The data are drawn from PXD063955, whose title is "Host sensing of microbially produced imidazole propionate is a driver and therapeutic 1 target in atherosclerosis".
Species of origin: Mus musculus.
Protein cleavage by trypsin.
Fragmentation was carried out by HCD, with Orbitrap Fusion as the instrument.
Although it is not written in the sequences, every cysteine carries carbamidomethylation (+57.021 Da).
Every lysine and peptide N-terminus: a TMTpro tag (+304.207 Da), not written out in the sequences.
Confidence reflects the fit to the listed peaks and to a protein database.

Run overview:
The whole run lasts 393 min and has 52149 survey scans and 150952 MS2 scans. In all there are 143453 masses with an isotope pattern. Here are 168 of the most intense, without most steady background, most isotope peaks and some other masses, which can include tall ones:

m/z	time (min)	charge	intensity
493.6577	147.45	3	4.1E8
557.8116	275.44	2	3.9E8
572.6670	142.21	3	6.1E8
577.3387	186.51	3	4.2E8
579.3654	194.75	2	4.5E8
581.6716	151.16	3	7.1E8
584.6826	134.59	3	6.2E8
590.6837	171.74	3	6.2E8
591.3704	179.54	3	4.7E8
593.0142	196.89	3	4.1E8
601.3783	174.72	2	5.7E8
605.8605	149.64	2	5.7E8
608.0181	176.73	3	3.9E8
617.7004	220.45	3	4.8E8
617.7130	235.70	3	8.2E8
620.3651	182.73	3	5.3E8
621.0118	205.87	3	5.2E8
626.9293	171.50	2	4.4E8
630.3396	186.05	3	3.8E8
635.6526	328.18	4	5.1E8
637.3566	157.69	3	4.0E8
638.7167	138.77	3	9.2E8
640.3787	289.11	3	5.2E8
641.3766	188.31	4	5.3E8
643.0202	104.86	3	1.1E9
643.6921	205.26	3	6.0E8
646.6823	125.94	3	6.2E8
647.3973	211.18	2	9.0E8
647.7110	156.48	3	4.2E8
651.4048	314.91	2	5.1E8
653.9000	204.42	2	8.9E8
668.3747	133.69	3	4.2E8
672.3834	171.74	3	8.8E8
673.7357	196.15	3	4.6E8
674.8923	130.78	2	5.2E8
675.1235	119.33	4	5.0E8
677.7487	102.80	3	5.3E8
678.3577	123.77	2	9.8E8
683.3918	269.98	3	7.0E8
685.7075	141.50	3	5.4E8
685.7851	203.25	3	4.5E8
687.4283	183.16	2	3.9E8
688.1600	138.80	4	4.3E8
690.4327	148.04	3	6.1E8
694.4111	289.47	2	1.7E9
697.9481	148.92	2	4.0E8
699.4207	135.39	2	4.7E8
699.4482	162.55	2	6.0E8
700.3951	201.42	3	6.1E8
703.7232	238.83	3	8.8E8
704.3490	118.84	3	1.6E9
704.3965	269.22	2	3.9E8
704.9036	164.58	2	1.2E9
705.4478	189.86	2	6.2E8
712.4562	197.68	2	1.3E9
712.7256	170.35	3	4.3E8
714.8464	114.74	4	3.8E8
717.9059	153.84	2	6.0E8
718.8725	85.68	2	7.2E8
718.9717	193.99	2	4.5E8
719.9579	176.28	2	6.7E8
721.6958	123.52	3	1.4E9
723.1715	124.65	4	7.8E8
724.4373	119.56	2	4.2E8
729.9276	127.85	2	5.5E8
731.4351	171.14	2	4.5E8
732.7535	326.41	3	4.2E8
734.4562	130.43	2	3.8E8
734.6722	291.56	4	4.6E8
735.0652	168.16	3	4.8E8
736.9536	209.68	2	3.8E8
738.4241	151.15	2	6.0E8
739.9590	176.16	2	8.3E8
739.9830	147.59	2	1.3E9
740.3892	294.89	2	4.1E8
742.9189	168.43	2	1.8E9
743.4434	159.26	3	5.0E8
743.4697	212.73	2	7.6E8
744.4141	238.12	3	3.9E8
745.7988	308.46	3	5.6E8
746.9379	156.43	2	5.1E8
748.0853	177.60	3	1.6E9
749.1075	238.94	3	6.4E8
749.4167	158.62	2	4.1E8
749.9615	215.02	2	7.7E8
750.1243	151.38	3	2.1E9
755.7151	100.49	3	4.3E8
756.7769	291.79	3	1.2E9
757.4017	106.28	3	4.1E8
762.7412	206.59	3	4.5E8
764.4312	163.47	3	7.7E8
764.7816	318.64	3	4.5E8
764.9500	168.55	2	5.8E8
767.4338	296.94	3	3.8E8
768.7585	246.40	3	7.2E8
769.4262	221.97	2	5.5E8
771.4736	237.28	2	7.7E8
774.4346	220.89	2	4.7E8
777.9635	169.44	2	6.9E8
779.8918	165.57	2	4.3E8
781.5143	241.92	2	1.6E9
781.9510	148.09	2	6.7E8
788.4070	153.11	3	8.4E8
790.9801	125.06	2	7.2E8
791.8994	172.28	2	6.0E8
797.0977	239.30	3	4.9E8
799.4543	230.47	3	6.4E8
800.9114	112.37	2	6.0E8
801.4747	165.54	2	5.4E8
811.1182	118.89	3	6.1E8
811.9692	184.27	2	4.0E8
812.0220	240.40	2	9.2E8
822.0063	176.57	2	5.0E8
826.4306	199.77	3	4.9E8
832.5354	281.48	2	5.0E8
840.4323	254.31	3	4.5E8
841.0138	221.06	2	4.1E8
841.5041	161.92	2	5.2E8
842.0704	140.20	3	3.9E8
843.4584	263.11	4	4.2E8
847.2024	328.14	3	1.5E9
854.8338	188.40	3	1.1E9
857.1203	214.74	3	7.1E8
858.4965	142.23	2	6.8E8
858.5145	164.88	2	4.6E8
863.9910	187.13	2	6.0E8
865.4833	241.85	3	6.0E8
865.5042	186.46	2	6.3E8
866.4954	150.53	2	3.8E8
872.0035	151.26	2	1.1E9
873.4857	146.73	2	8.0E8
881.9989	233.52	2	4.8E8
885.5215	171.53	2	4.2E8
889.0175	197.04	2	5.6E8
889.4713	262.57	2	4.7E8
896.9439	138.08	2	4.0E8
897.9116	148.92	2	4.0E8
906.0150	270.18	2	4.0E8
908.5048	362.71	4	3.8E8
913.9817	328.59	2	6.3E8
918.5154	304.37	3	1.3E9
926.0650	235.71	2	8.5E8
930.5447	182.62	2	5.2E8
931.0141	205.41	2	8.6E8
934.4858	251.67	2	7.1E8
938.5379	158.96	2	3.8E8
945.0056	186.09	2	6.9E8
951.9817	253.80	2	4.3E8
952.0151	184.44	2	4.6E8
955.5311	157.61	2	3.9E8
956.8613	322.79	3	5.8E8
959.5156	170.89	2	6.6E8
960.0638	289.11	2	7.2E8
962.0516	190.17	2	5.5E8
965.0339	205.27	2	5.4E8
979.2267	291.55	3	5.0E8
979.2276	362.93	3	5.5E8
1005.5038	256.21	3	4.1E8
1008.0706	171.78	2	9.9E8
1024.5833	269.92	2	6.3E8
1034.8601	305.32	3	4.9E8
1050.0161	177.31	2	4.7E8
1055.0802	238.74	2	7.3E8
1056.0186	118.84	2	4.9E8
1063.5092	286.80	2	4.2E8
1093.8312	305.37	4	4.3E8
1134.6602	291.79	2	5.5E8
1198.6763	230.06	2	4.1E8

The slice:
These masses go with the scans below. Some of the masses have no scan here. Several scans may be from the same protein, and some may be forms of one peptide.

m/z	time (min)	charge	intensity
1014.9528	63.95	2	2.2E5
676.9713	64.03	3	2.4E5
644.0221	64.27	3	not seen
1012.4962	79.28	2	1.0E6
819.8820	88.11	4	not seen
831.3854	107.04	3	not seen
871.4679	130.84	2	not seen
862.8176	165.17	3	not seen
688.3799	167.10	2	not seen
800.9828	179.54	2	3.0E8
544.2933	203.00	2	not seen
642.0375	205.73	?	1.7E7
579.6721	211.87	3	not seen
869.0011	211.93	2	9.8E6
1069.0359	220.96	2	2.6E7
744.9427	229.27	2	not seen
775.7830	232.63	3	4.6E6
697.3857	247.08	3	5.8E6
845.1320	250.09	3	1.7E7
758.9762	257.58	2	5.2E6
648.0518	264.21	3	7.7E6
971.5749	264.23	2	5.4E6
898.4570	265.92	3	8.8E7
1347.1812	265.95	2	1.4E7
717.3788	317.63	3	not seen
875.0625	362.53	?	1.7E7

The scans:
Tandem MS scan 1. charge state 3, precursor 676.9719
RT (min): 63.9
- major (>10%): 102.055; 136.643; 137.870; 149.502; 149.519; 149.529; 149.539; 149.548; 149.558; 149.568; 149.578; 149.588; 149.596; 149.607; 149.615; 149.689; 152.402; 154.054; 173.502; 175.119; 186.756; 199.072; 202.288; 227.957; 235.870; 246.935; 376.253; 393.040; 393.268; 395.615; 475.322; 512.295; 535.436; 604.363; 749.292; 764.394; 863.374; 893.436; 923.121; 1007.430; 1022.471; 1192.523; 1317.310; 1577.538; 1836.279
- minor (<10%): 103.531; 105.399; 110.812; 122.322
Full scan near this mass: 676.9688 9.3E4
Peak annotations: 175.12 = y(1) +R, 863.37 = y(7), 1007.43 = y(9) +GS, 376.25 = b(1) +A, 475.32 = b(2) +V, 604.36 = b(3) +E, 764.39 = b(4) +C, 893.44 = b(5) +E, 1022.47 = b(6) +E, 102.06 = immonium E
Sequence: AVECEEGSEDDESLR
How sure: near certain

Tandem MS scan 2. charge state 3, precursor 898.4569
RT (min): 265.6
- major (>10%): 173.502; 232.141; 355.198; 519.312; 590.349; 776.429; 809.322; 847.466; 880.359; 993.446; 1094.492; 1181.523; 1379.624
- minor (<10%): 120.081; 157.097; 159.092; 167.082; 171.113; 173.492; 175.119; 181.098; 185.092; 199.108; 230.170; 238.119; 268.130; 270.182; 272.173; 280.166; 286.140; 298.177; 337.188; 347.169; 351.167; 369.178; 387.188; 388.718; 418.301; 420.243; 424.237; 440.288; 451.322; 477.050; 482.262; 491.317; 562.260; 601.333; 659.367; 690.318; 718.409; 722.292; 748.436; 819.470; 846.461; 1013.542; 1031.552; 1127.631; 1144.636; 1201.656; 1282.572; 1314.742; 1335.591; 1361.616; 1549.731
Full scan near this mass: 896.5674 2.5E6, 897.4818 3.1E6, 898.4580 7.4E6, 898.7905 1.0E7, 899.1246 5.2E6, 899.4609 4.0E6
Peak annotations: 175.12 = y(1) +R, 232.14 = y(2) +G, 347.17 = y(3) +D, 238.12 = y(4)++ +Q, 562.26 = y(5) +S, 722.29 = y(6) +C, 809.32 = y(7) +S, 880.36 = y(8) +A, 993.45 = y(9) +I, 1094.49 = y(10) +T, 1181.52 = y(11) +S, 1282.57 = y(12) +T, 1379.62 = y(13) +P, 690.32 = y(13)++, 1549.73 = y(15) +GL, 420.24 = b(1) +D, 519.31 = b(2) +V, 590.35 = b(3) +A, 776.43 = b(4) +W, 847.47 = b(5) +A, 1031.55 = b(7) +PS, 1144.64 = b(8) +I, 1201.66 = b(9) +G, 1314.74 = b(10) +L, 1361.62 = y(13)-H2O, 1013.54 = b(7)-H2O, 491.32 = a(2), 748.44 = a(4), 819.47 = a(5), 157.10 = internal PS-CO, 167.08 = internal PS-H2O, 171.11 = internal VA, 181.10 = internal PT-H2O, 185.09 = internal PS, 199.11 = internal PT, 268.13 = internal PTS-H2O, 280.17 = internal PSI-H2O, 286.14 = internal PTS, 298.18 = internal PSI, 355.20 = internal PSIG, 387.19 = internal PTST, 159.09 = immonium W
Sequence: DVAWAPSIGLPTSTIASCSQDGR
How sure: near certain

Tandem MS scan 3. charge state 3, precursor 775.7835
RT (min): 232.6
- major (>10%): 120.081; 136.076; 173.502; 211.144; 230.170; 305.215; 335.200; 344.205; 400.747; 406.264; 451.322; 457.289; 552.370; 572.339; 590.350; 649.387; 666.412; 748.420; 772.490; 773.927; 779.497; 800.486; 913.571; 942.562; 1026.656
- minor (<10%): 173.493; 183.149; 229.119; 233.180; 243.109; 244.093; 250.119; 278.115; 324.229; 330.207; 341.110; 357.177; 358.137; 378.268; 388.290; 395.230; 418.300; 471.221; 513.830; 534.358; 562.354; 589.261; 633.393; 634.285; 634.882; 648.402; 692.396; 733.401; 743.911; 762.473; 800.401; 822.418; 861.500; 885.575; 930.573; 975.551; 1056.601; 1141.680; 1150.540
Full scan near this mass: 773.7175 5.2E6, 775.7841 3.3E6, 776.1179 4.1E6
Peak annotations: 451.32 = y(1) +K, 552.37 = y(2) +T, 666.41 = y(3) +N, 779.50 = y(4) +I, 942.56 = y(5) +Y, 1056.60 = y(6) +N, 406.26 = b(1) +T, 590.35 = b(3) +PS, 800.49 = b(5) +PL, 913.57 = b(6) +I, 1026.66 = b(7) +L, 1141.68 = b(8) +D, 534.36 = y(2)-H2O, 648.40 = y(3)-H2O, 649.39 = y(3)-NH3, 762.47 = y(4)-NH3, 572.34 = b(3)-H2O, 378.27 = a(1), 562.35 = a(3), 772.49 = a(5), 885.58 = a(6), 183.15 = internal PL-CO, 211.14 = internal PL, 229.12 = internal LD, 243.11 = internal QN, 244.09 = internal DQ, 250.12 = internal NY-CO, 278.12 = internal NY, 324.23 = internal PLI, 357.18 = internal LDQ, 358.14 = internal DQN, 395.23 = internal PSPL, 471.22 = internal LDQN, 136.08 = immonium Y, 305.22 = cleaved tag
Sequence: TPSPLILDQNYINTK
How sure: near certain

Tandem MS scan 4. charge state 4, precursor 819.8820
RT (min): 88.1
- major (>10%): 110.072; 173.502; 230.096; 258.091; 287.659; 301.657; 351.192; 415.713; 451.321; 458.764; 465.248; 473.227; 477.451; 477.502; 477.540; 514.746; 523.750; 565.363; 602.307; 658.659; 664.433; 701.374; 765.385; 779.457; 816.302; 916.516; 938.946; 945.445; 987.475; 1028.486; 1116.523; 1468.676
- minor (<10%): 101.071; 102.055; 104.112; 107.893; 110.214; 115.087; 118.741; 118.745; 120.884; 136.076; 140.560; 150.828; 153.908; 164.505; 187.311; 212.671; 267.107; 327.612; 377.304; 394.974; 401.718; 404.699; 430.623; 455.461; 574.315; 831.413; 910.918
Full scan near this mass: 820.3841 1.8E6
Peak annotations: 451.32 = y(1) +K, 565.36 = y(2) +N, 664.43 = y(3) +V, 779.46 = y(4) +D, 916.52 = y(5) +H, 458.76 = y(5)++, 938.95 = y(14)++, 987.48 = y(15)++ +P, 658.66 = y(15)+++, 465.25 = b(1) +C, 602.31 = b(2) +H, 301.66 = b(2)++, 701.37 = b(3) +V, 351.19 = b(3)++, 415.71 = b(4)++ +E, 945.45 = b(5) +D, 473.23 = b(5)++, 523.75 = b(6)++ +T, 1028.49 = b(6)-H2O, 514.75 = b(6)-H2O++, 574.32 = a(2), 230.10 = internal PC-CO, 258.09 = internal PC, 267.11 = internal EH, 101.07 = immonium Q, 102.06 = immonium E, 110.07 = immonium H
Sequence: CHVEDTPCPGEQDSSDIEHDVNK
How sure: near certain

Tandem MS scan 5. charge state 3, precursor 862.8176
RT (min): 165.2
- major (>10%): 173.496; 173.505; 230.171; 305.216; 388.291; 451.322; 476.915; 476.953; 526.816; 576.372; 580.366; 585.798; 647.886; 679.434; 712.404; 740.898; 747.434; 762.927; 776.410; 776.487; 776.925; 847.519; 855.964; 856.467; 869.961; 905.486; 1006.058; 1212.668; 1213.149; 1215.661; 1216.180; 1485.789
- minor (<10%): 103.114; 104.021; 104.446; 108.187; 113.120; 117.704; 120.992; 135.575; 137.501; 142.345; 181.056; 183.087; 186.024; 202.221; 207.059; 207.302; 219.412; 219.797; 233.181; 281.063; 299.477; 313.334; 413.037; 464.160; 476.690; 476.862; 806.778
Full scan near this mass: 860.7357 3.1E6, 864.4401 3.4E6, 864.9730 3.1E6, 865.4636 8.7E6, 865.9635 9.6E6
Peak annotations: 451.32 = y(1) +K, 580.37 = y(2) +E, 679.43 = y(3) +V, 776.49 = y(4) +P, 847.52 = y(5) +A, 526.82 = b(4)++, 647.89 = b(6)++ +LE, 712.40 = b(7)++ +E, 776.93 = b(8)++ +E, 869.96 = b(9)++ +W, 905.49 = b(10)++ +A, 305.22 = cleaved tag
Sequence: KGEELEEEWAPVEK selected as M+1
How sure: near certain

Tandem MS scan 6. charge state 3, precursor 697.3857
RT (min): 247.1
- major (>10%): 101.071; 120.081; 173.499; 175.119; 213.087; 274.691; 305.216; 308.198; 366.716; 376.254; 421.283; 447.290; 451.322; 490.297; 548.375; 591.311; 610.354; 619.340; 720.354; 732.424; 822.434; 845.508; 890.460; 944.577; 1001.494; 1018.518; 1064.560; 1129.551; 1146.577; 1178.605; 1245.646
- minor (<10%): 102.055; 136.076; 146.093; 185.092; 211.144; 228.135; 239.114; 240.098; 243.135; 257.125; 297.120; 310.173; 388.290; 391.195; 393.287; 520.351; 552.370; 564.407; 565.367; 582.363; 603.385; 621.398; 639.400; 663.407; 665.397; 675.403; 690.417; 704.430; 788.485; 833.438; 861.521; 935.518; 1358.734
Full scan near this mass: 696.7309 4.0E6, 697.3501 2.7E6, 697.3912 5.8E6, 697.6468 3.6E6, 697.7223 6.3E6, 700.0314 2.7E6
Peak annotations: 175.12 = y(1) +R, 391.20 = y(3) +TD, 591.31 = y(5) +SL, 720.35 = y(6) +E, 833.44 = y(7) +L, 890.46 = y(8) +G, 1018.52 = y(9) +Q, 1146.58 = y(10) +Q, 1245.65 = y(11) +V, 1358.73 = y(12) +L, 376.25 = b(1) +A, 490.30 = b(2) +N, 619.34 = b(3) +E, 732.42 = b(4) +I, 845.51 = b(5) +L, 944.58 = b(6) +V, 1001.49 = y(9)-NH3, 1129.55 = y(10)-NH3, 704.43 = a(4), 228.14 = internal VQ, 243.14 = internal EI, 257.13 = internal QQ, 101.07 = immonium Q, 102.06 = immonium E, 305.22 = cleaved tag
Sequence: ANEILVQQGLESLTDR
How sure: near certain
Probable second peptide in the scan: AAYPDLENPPLIVTPSQQPK [z=4] - 447.29 = b(2), 451.32 = y(1), 548.38 = y(2), 610.35 = b(3), 822.43 = b(5), 935.52 = b(6), 1064.56 = b(7), 1178.61 = b(8)

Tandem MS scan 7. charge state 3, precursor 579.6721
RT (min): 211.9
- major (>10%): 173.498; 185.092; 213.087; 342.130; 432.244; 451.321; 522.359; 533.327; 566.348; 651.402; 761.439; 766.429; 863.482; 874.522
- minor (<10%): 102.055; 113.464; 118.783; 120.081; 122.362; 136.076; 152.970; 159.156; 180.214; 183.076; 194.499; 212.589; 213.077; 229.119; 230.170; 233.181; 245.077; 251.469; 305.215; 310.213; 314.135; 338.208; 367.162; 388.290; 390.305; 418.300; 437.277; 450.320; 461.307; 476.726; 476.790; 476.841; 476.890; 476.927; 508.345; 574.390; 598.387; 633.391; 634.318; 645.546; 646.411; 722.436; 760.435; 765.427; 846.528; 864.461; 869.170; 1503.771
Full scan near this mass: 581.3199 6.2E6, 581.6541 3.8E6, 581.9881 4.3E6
Peak annotations: 451.32 = y(1) +K, 522.36 = y(2) +A, 651.40 = y(3) +E, 766.43 = y(4) +D, 863.48 = y(5) +P, 432.24 = y(5)++, 418.30 = b(1) +L, 533.33 = b(2) +D, 646.41 = b(3) +L, 761.44 = b(4) +D, 874.52 = b(5) +I, 633.39 = y(3)-H2O, 390.31 = a(1), 846.53 = a(5), 185.09 = internal PD-CO, 213.09 = internal PD, 229.12 = internal DL, 245.08 = internal DE, 342.13 = internal PDE, 102.06 = immonium E, 305.22 = cleaved tag
Sequence: LDLDIPDEAK
How sure: near certain

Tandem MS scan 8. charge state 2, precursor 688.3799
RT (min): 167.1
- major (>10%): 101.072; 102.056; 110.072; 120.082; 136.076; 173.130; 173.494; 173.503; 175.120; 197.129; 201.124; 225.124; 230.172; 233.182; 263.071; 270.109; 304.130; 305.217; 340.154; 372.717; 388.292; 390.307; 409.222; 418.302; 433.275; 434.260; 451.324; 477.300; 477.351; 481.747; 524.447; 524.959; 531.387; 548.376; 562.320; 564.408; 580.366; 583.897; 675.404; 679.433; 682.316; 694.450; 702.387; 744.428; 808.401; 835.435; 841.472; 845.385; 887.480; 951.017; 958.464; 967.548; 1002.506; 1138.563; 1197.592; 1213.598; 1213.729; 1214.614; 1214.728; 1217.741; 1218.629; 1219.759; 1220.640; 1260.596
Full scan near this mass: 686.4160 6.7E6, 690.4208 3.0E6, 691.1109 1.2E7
Peak annotations: 175.12 = y(1) +R, 409.22 = y(3) +FS, 682.32 = y(6) +TGD, 845.39 = y(7) +Y, 958.46 = y(8) +L, 418.30 = b(1) +L, 531.39 = b(2) +L, 694.45 = b(3) +Y, 967.55 = b(6) +TGD, 390.31 = a(1), 120.08 = immonium F, 136.08 = immonium Y, 305.22 = cleaved tag
Sequence: LLYTGDFSR
How sure: near certain

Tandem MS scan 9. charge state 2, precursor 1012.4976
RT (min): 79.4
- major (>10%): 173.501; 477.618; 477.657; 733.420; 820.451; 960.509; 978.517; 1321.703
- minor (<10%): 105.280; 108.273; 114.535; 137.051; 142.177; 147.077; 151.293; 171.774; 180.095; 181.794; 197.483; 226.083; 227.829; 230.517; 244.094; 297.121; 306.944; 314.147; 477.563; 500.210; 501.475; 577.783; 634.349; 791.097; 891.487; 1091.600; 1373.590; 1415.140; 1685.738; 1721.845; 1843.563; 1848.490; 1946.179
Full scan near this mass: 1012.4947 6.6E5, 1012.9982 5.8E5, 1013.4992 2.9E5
Peak annotations: 147.08 = y(1) +Q, 634.35 = b(4), 733.42 = b(5) +V, 820.45 = b(6) +S, 891.49 = b(7) +A, 978.52 = b(8) +S, 1091.60 = b(9) +I, 1321.70 = b(11) +TE, 500.21 = y(4)-H2O, 960.51 = b(8)-H2O, 314.15 = internal GQQ
Sequence: GQGSVSASITEGQQNEQ
How sure: near certain

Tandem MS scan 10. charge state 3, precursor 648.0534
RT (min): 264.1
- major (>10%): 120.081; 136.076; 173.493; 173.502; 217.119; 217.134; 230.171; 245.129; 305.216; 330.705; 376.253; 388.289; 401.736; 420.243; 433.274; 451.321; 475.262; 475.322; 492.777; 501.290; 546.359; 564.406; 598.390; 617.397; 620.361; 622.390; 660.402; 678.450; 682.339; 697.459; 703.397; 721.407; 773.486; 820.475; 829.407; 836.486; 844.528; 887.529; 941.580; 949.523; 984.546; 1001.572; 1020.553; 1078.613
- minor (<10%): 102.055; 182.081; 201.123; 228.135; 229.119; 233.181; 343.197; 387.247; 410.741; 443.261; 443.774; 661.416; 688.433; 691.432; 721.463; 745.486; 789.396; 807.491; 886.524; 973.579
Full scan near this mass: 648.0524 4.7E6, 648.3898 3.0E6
Peak annotations: 451.32 = y(1) +K, 598.39 = y(2) +F, 697.46 = y(3) +V, 844.53 = y(4) +F, 941.58 = y(5) +P, 433.27 = b(1) +Q, 546.36 = b(2) +I, 660.40 = b(3) +N, 773.49 = b(4) +I, 887.53 = b(5) +N, 1001.57 = b(6) +N, 984.55 = b(6)-NH3, 745.49 = a(4), 973.58 = a(6), 120.08 = immonium F, 305.22 = cleaved tag
Sequence: QININNPFVFK
How sure: near certain

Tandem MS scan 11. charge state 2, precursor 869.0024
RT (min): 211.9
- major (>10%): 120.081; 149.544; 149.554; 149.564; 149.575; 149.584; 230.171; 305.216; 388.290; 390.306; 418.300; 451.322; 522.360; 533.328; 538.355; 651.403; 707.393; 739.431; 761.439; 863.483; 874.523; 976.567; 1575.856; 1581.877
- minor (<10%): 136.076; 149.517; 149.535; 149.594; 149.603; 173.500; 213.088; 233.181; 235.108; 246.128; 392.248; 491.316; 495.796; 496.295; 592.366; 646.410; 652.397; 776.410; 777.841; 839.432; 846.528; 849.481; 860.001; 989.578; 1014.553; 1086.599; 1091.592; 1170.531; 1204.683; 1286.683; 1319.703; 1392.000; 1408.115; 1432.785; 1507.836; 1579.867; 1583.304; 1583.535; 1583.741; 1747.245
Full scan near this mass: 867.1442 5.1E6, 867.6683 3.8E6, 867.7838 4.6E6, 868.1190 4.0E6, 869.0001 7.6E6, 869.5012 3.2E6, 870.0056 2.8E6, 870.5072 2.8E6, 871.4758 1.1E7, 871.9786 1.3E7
The same neutral mass as scan 7, in a different charge state and at about the same time. Recurring here: that scan's b(2), b(3), b(4), b(5), y(1), y(2), y(3) and y(5).
Peak annotations: 451.32 = y(1) +K, 522.36 = y(2) +A, 651.40 = y(3) +E, 863.48 = y(5) +PD, 976.57 = y(6) +I, 1091.59 = y(7) +D, 1204.68 = y(8) +L, 1319.70 = y(9) +D, 418.30 = b(1) +L, 533.33 = b(2) +D, 646.41 = b(3) +L, 761.44 = b(4) +D, 874.52 = b(5) +I, 1086.60 = b(7) +PD, 1286.68 = b(9) +EA, 390.31 = a(1), 846.53 = a(5), 860.00 = parent-H2O++, 213.09 = internal PD, 305.22 = cleaved tag
Sequence: LDLDIPDEAK
How sure: near certain

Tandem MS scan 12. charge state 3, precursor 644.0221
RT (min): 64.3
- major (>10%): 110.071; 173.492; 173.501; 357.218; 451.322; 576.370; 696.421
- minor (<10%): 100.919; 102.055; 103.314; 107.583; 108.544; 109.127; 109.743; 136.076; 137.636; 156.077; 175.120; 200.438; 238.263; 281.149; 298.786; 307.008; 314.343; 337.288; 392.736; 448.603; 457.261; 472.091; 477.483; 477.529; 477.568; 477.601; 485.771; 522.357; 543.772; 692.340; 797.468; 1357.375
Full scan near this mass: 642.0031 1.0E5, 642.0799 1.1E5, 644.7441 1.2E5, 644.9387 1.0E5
Peak annotations: 451.32 = y(1) +K, 522.36 = y(2) +A, 696.42 = y(4) +SS, 797.47 = y(5) +T, 576.37 = b(3) +VTA, 357.22 = b(4)++ +H, 392.74 = b(5)++ +A, 457.26 = b(6)++ +E, 485.77 = b(7)++ +G, 102.06 = immonium E, 110.07 = immonium H, 136.08 = immonium Y
Sequence: VTAHAEGYTSSAK
How sure: near certain

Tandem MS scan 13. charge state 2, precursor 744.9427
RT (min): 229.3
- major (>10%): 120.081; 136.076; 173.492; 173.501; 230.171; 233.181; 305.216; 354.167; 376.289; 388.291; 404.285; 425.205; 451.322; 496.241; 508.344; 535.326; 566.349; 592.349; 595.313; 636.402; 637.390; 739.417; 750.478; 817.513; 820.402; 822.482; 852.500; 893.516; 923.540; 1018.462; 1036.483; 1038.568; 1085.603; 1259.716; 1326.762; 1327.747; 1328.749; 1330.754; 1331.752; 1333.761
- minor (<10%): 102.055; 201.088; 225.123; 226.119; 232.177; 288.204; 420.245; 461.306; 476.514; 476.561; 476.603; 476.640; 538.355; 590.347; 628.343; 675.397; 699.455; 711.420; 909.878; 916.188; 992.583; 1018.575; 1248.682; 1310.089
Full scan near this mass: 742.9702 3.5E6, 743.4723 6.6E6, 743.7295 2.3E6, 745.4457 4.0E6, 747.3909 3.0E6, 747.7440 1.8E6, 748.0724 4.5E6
Peak annotations: 451.32 = y(1) +K, 566.35 = y(2) +D, 637.39 = y(3) +A, 750.48 = y(4) +L, 1085.60 = y(7) +MGF, 404.29 = b(1) +V, 535.33 = b(2) +M, 592.35 = b(3) +G, 739.42 = b(4) +F, 852.50 = b(5) +L, 923.54 = b(6) +A, 1038.57 = b(7) +D, 376.29 = a(1), 711.42 = a(4), 120.08 = immonium F, 305.22 = cleaved tag
Sequence: VMGFLADK
How sure: near certain

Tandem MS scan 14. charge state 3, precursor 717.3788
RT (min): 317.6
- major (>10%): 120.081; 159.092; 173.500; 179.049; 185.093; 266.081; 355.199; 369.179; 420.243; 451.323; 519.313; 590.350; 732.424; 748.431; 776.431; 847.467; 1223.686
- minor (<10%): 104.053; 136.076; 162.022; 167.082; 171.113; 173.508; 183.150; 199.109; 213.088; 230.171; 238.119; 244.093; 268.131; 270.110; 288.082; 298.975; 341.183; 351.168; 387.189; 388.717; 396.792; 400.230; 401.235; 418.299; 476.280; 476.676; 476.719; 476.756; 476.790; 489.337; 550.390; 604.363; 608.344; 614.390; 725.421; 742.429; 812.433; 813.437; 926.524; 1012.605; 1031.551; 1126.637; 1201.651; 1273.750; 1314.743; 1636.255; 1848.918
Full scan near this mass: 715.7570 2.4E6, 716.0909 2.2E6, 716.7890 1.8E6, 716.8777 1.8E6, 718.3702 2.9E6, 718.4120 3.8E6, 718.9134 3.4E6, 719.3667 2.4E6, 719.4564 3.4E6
Against scan 2, this peptide measures about 543.23 Da lighter. The peaks in common include scan 2's b(1), b(2), b(3), b(4), b(5), b(7), b(9) and b(10). Shifted by that mass: scan 2's y(7) to 266.08 (y(2) here).
Peak annotations: 179.05 = y(1) +C, 266.08 = y(2) +S, 420.24 = b(1) +D, 519.31 = b(2) +V, 590.35 = b(3) +A, 776.43 = b(4) +W, 847.47 = b(5) +A, 1031.55 = b(7) +PS, 1201.65 = b(9) +IG, 1314.74 = b(10) +L, 748.43 = a(4), 355.20 = internal PSIG, 387.19 = internal PTST, 159.09 = immonium W
Sequence: DVAWAPSIGLPTSTIASC
How sure: near certain

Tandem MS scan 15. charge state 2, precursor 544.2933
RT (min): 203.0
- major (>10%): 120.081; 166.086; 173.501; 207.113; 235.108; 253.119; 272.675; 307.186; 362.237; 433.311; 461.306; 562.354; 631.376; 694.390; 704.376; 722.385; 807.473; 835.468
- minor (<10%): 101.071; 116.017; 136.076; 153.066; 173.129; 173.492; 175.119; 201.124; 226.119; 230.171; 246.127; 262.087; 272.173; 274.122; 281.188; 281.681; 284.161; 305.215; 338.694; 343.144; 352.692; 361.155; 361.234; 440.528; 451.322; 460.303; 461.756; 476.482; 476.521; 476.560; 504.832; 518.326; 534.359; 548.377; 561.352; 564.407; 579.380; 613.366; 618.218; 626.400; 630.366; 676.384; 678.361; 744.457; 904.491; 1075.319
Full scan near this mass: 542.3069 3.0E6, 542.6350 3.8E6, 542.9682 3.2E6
Peak annotations: 166.09 = y(1) +F, 253.12 = y(2) +S, 362.24 = b(1) +G, 461.31 = b(2) +V, 562.35 = b(3) +T, 722.39 = b(4) +C, 835.47 = b(5) +L, 235.11 = y(2)-H2O, 704.38 = b(4)-H2O, 904.49 = b(6)-H2O, 433.31 = a(2), 534.36 = a(3), 694.39 = a(4), 807.47 = a(5), 173.13 = internal VT-CO, 201.12 = internal VT, 246.13 = internal CL-CO, 262.09 = internal TC, 274.12 = internal CL, 343.14 = internal VTC-H2O, 361.16 = internal VTC, 120.08 = immonium F, 305.22 = cleaved tag
Sequence: GVTCLSF
How sure: near certain

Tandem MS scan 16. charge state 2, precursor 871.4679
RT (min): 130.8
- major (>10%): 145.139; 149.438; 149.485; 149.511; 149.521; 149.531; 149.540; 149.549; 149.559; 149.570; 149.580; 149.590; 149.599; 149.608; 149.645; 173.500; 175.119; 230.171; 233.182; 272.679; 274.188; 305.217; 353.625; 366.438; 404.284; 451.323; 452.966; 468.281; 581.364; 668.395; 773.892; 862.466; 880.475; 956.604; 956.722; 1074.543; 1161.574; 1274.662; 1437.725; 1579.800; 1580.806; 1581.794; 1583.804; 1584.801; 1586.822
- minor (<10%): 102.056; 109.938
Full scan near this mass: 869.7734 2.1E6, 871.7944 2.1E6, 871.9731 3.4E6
Peak annotations: 175.12 = y(1) +R, 274.19 = y(2) +V, 862.47 = y(8), 1074.54 = y(10) +PD, 1161.57 = y(11) +S, 1274.66 = y(12) +L, 468.28 = b(1) +Y, 581.36 = b(2) +L, 668.40 = b(3) +S, 880.48 = b(5) +PD, 102.06 = immonium E, 305.22 = cleaved tag
Sequence: YLSPDATVSTEVR
How sure: near certain

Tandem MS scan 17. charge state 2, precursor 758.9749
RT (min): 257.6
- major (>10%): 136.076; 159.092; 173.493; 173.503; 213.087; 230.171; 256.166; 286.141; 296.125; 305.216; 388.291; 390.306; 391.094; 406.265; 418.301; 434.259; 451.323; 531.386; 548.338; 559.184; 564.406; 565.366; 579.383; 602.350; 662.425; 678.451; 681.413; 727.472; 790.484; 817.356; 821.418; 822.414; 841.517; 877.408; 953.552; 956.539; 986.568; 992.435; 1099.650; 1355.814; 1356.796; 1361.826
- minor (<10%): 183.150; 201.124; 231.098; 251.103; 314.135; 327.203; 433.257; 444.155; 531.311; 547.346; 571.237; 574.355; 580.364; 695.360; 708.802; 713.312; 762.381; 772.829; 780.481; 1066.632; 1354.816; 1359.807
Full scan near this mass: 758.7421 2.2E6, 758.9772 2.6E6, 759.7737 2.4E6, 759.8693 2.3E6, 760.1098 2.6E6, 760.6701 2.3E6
Peak annotations: 451.32 = y(1) +K, 564.41 = y(2) +L, 727.47 = y(3) +Y, 986.57 = y(5) +MQ, 1099.65 = y(6) +I, 418.30 = b(1) +L, 531.39 = b(2) +I, 662.43 = b(3) +M, 790.48 = b(4) +Q, 953.55 = b(5) +Y, 1066.63 = b(6) +L, 390.31 = a(1), 136.08 = immonium Y, 305.22 = cleaved tag
Sequence: LIMQYLK
How sure: near certain

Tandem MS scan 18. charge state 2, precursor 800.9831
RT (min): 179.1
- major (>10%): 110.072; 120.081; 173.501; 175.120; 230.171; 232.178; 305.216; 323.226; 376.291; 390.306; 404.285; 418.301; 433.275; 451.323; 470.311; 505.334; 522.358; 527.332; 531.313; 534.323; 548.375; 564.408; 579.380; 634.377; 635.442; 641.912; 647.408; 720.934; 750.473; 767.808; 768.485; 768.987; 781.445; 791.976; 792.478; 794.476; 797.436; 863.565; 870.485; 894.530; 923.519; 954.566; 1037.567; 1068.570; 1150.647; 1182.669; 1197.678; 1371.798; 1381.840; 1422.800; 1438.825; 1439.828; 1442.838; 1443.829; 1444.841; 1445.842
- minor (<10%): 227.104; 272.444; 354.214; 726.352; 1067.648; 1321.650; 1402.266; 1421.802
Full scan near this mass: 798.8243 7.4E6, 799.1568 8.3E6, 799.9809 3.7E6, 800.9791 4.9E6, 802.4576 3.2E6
Peak annotations: 451.32 = y(1) +K, 564.41 = y(2) +L, 954.57 = y(5) +FEN, 1067.65 = y(6) +I, 433.28 = b(1) +Q, 534.32 = b(2) +T, 647.41 = b(3) +I, 794.48 = b(4) +F, 923.52 = b(5) +E, 1037.57 = b(6) +N, 1150.65 = b(7) +L, 791.98 = parent-H2O++, 792.48 = parent-NH3++, 120.08 = immonium F, 305.22 = cleaved tag
Sequence: QTIFENLK
How sure: near certain

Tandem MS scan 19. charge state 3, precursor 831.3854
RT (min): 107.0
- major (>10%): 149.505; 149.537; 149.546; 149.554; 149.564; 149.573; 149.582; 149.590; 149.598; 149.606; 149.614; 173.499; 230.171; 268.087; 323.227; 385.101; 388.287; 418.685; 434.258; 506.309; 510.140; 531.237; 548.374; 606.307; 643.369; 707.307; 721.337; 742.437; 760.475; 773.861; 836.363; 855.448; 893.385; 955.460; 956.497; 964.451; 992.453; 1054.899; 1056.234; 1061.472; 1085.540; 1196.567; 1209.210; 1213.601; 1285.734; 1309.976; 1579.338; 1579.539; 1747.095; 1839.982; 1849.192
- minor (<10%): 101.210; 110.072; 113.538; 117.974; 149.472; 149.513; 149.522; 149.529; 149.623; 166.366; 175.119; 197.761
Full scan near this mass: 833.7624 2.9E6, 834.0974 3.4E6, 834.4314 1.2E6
Peak annotations: 175.12 = y(1) +R, 506.31 = y(4) +AIF, 643.37 = y(5) +H, 855.45 = y(7) +PD, 956.50 = y(8) +T, 1085.54 = y(9) +E, 1213.60 = y(10) +Q, 606.31 = b(3) +GED, 721.34 = b(4) +D, 836.36 = b(5) +D, 893.39 = b(6) +G, 992.45 = b(7) +V, 1196.57 = y(10)-NH3, 1061.47 = b(8)-H2O, 964.45 = a(7), 110.07 = immonium H
Sequence: GEDDDGVSEAQETPDHAIFR
How sure: near certain

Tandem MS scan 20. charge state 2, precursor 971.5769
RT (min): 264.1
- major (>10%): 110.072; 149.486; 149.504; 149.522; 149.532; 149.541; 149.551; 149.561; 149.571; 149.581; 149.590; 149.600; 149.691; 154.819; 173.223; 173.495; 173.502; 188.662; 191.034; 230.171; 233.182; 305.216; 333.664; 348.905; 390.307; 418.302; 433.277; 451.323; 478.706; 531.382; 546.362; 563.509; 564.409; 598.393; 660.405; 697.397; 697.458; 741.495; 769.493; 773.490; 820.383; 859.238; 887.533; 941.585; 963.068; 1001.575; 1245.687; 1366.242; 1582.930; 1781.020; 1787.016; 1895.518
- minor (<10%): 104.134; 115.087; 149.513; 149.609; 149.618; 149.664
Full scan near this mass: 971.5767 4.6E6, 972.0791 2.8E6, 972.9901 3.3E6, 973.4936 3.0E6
Same neutral mass as scan 10, in a different charge state and at about the same time. Shared peaks include scan 10's b(3), b(4), b(5), b(6), y(1), y(2), y(3) and y(5).
Peak annotations: 451.32 = y(1) +K, 598.39 = y(2) +F, 697.46 = y(3) +V, 941.59 = y(5) +PF, 433.28 = b(1) +Q, 546.36 = b(2) +I, 660.41 = b(3) +N, 773.49 = b(4) +I, 887.53 = b(5) +N, 1001.58 = b(6) +N, 963.07 = parent-NH3++, 305.22 = cleaved tag
Sequence: QININNPFVFK
How sure: near certain

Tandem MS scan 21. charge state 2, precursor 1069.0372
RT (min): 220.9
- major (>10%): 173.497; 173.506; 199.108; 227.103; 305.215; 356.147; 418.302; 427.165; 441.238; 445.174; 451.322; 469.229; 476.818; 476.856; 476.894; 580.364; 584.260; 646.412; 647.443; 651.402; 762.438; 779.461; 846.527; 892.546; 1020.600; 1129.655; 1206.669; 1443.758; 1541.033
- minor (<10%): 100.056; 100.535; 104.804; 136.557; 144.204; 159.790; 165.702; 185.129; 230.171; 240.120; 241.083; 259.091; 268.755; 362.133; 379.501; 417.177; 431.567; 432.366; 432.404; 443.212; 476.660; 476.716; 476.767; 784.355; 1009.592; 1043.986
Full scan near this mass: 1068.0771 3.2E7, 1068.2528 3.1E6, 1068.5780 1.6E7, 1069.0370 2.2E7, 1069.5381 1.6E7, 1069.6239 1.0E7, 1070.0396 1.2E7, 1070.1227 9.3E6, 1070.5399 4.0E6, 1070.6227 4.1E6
Peak annotations: -
Sequence: no peptide assigned

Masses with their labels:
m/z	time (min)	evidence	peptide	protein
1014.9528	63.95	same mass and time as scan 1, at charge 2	AVECEEGSEDDESLR	Cpsf3
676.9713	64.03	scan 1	AVECEEGSEDDESLR	Cpsf3
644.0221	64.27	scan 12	VTAHAEGYTSSAK	Aebp1
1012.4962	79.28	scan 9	GQGSVSASITEGQQNEQ	Sec13
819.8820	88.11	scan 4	CHVEDTPCPGEQDSSDIEHDVNK	Dlgap5
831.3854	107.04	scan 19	GEDDDGVSEAQETPDHAIFR	Aebp1
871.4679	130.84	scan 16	YLSPDATVSTEVR	Aebp1
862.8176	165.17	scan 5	KGEELEEEWAPVEK selected as M+1	Aebp1
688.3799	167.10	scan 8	LLYTGDFSR	Cpsf3
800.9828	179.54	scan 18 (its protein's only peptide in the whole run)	QTIFENLK	Hdac3 (rests on one peptide)
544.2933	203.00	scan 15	GVTCLSF	Smu1
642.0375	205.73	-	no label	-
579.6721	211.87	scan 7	LDLDIPDEAK	Dlgap5
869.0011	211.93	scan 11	LDLDIPDEAK	Dlgap5
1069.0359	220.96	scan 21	no label	-
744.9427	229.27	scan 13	VMGFLADK	Cpsf3
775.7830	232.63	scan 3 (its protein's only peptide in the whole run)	TPSPLILDQNYINTK	Ccnl1 (rests on one peptide)
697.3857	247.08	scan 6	ANEILVQQGLESLTDR	Dlgap5
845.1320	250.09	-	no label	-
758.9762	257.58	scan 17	LIMQYLK	Smu1
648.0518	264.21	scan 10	QININNPFVFK	Cpsf3
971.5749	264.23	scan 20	QININNPFVFK	Cpsf3
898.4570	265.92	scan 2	DVAWAPSIGLPTSTIASCSQDGR	Sec13
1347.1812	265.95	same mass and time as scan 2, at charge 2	DVAWAPSIGLPTSTIASCSQDGR	Sec13
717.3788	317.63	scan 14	DVAWAPSIGLPTSTIASC	Sec13
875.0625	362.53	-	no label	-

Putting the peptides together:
- Scans 1, 8, 10, 13 and 20: 4 peptides of Cleavage and polyadenylation specificity factor subunit 3 (Cpsf3, Q9QXK7). These scans cover residues 174-182, 296-306, 466-473 and 652-666 of its 684 residues.
- Scans 2, 9 and 14: 3 peptides of Protein SEC13 homolog (Sec13, Q9D1M0). These scans cover residues 217-239 and 306-322 of its 322 residues.
- Scans 4, 6, 7 and 11: 3 peptides of DLG associated protein 5 (Dlgap5, A0A0R4J0G7). These scans cover residues 358-373, 439-448 and 666-688 of its 808 residues.
- Scans 5, 12, 16 and 19: 4 peptides of Adipocyte enhancer-binding protein 1 (Aebp1, Q640N1). These scans cover residues 360-373, 724-736, 785-804 and 944-956 of its 1128 residues.
- Scans 15 and 17: 2 peptides of WD40 repeat-containing protein SMU1 (Smu1, Q3UKJ7). These scans cover residues 13-19 and 309-315 of its 513 residues.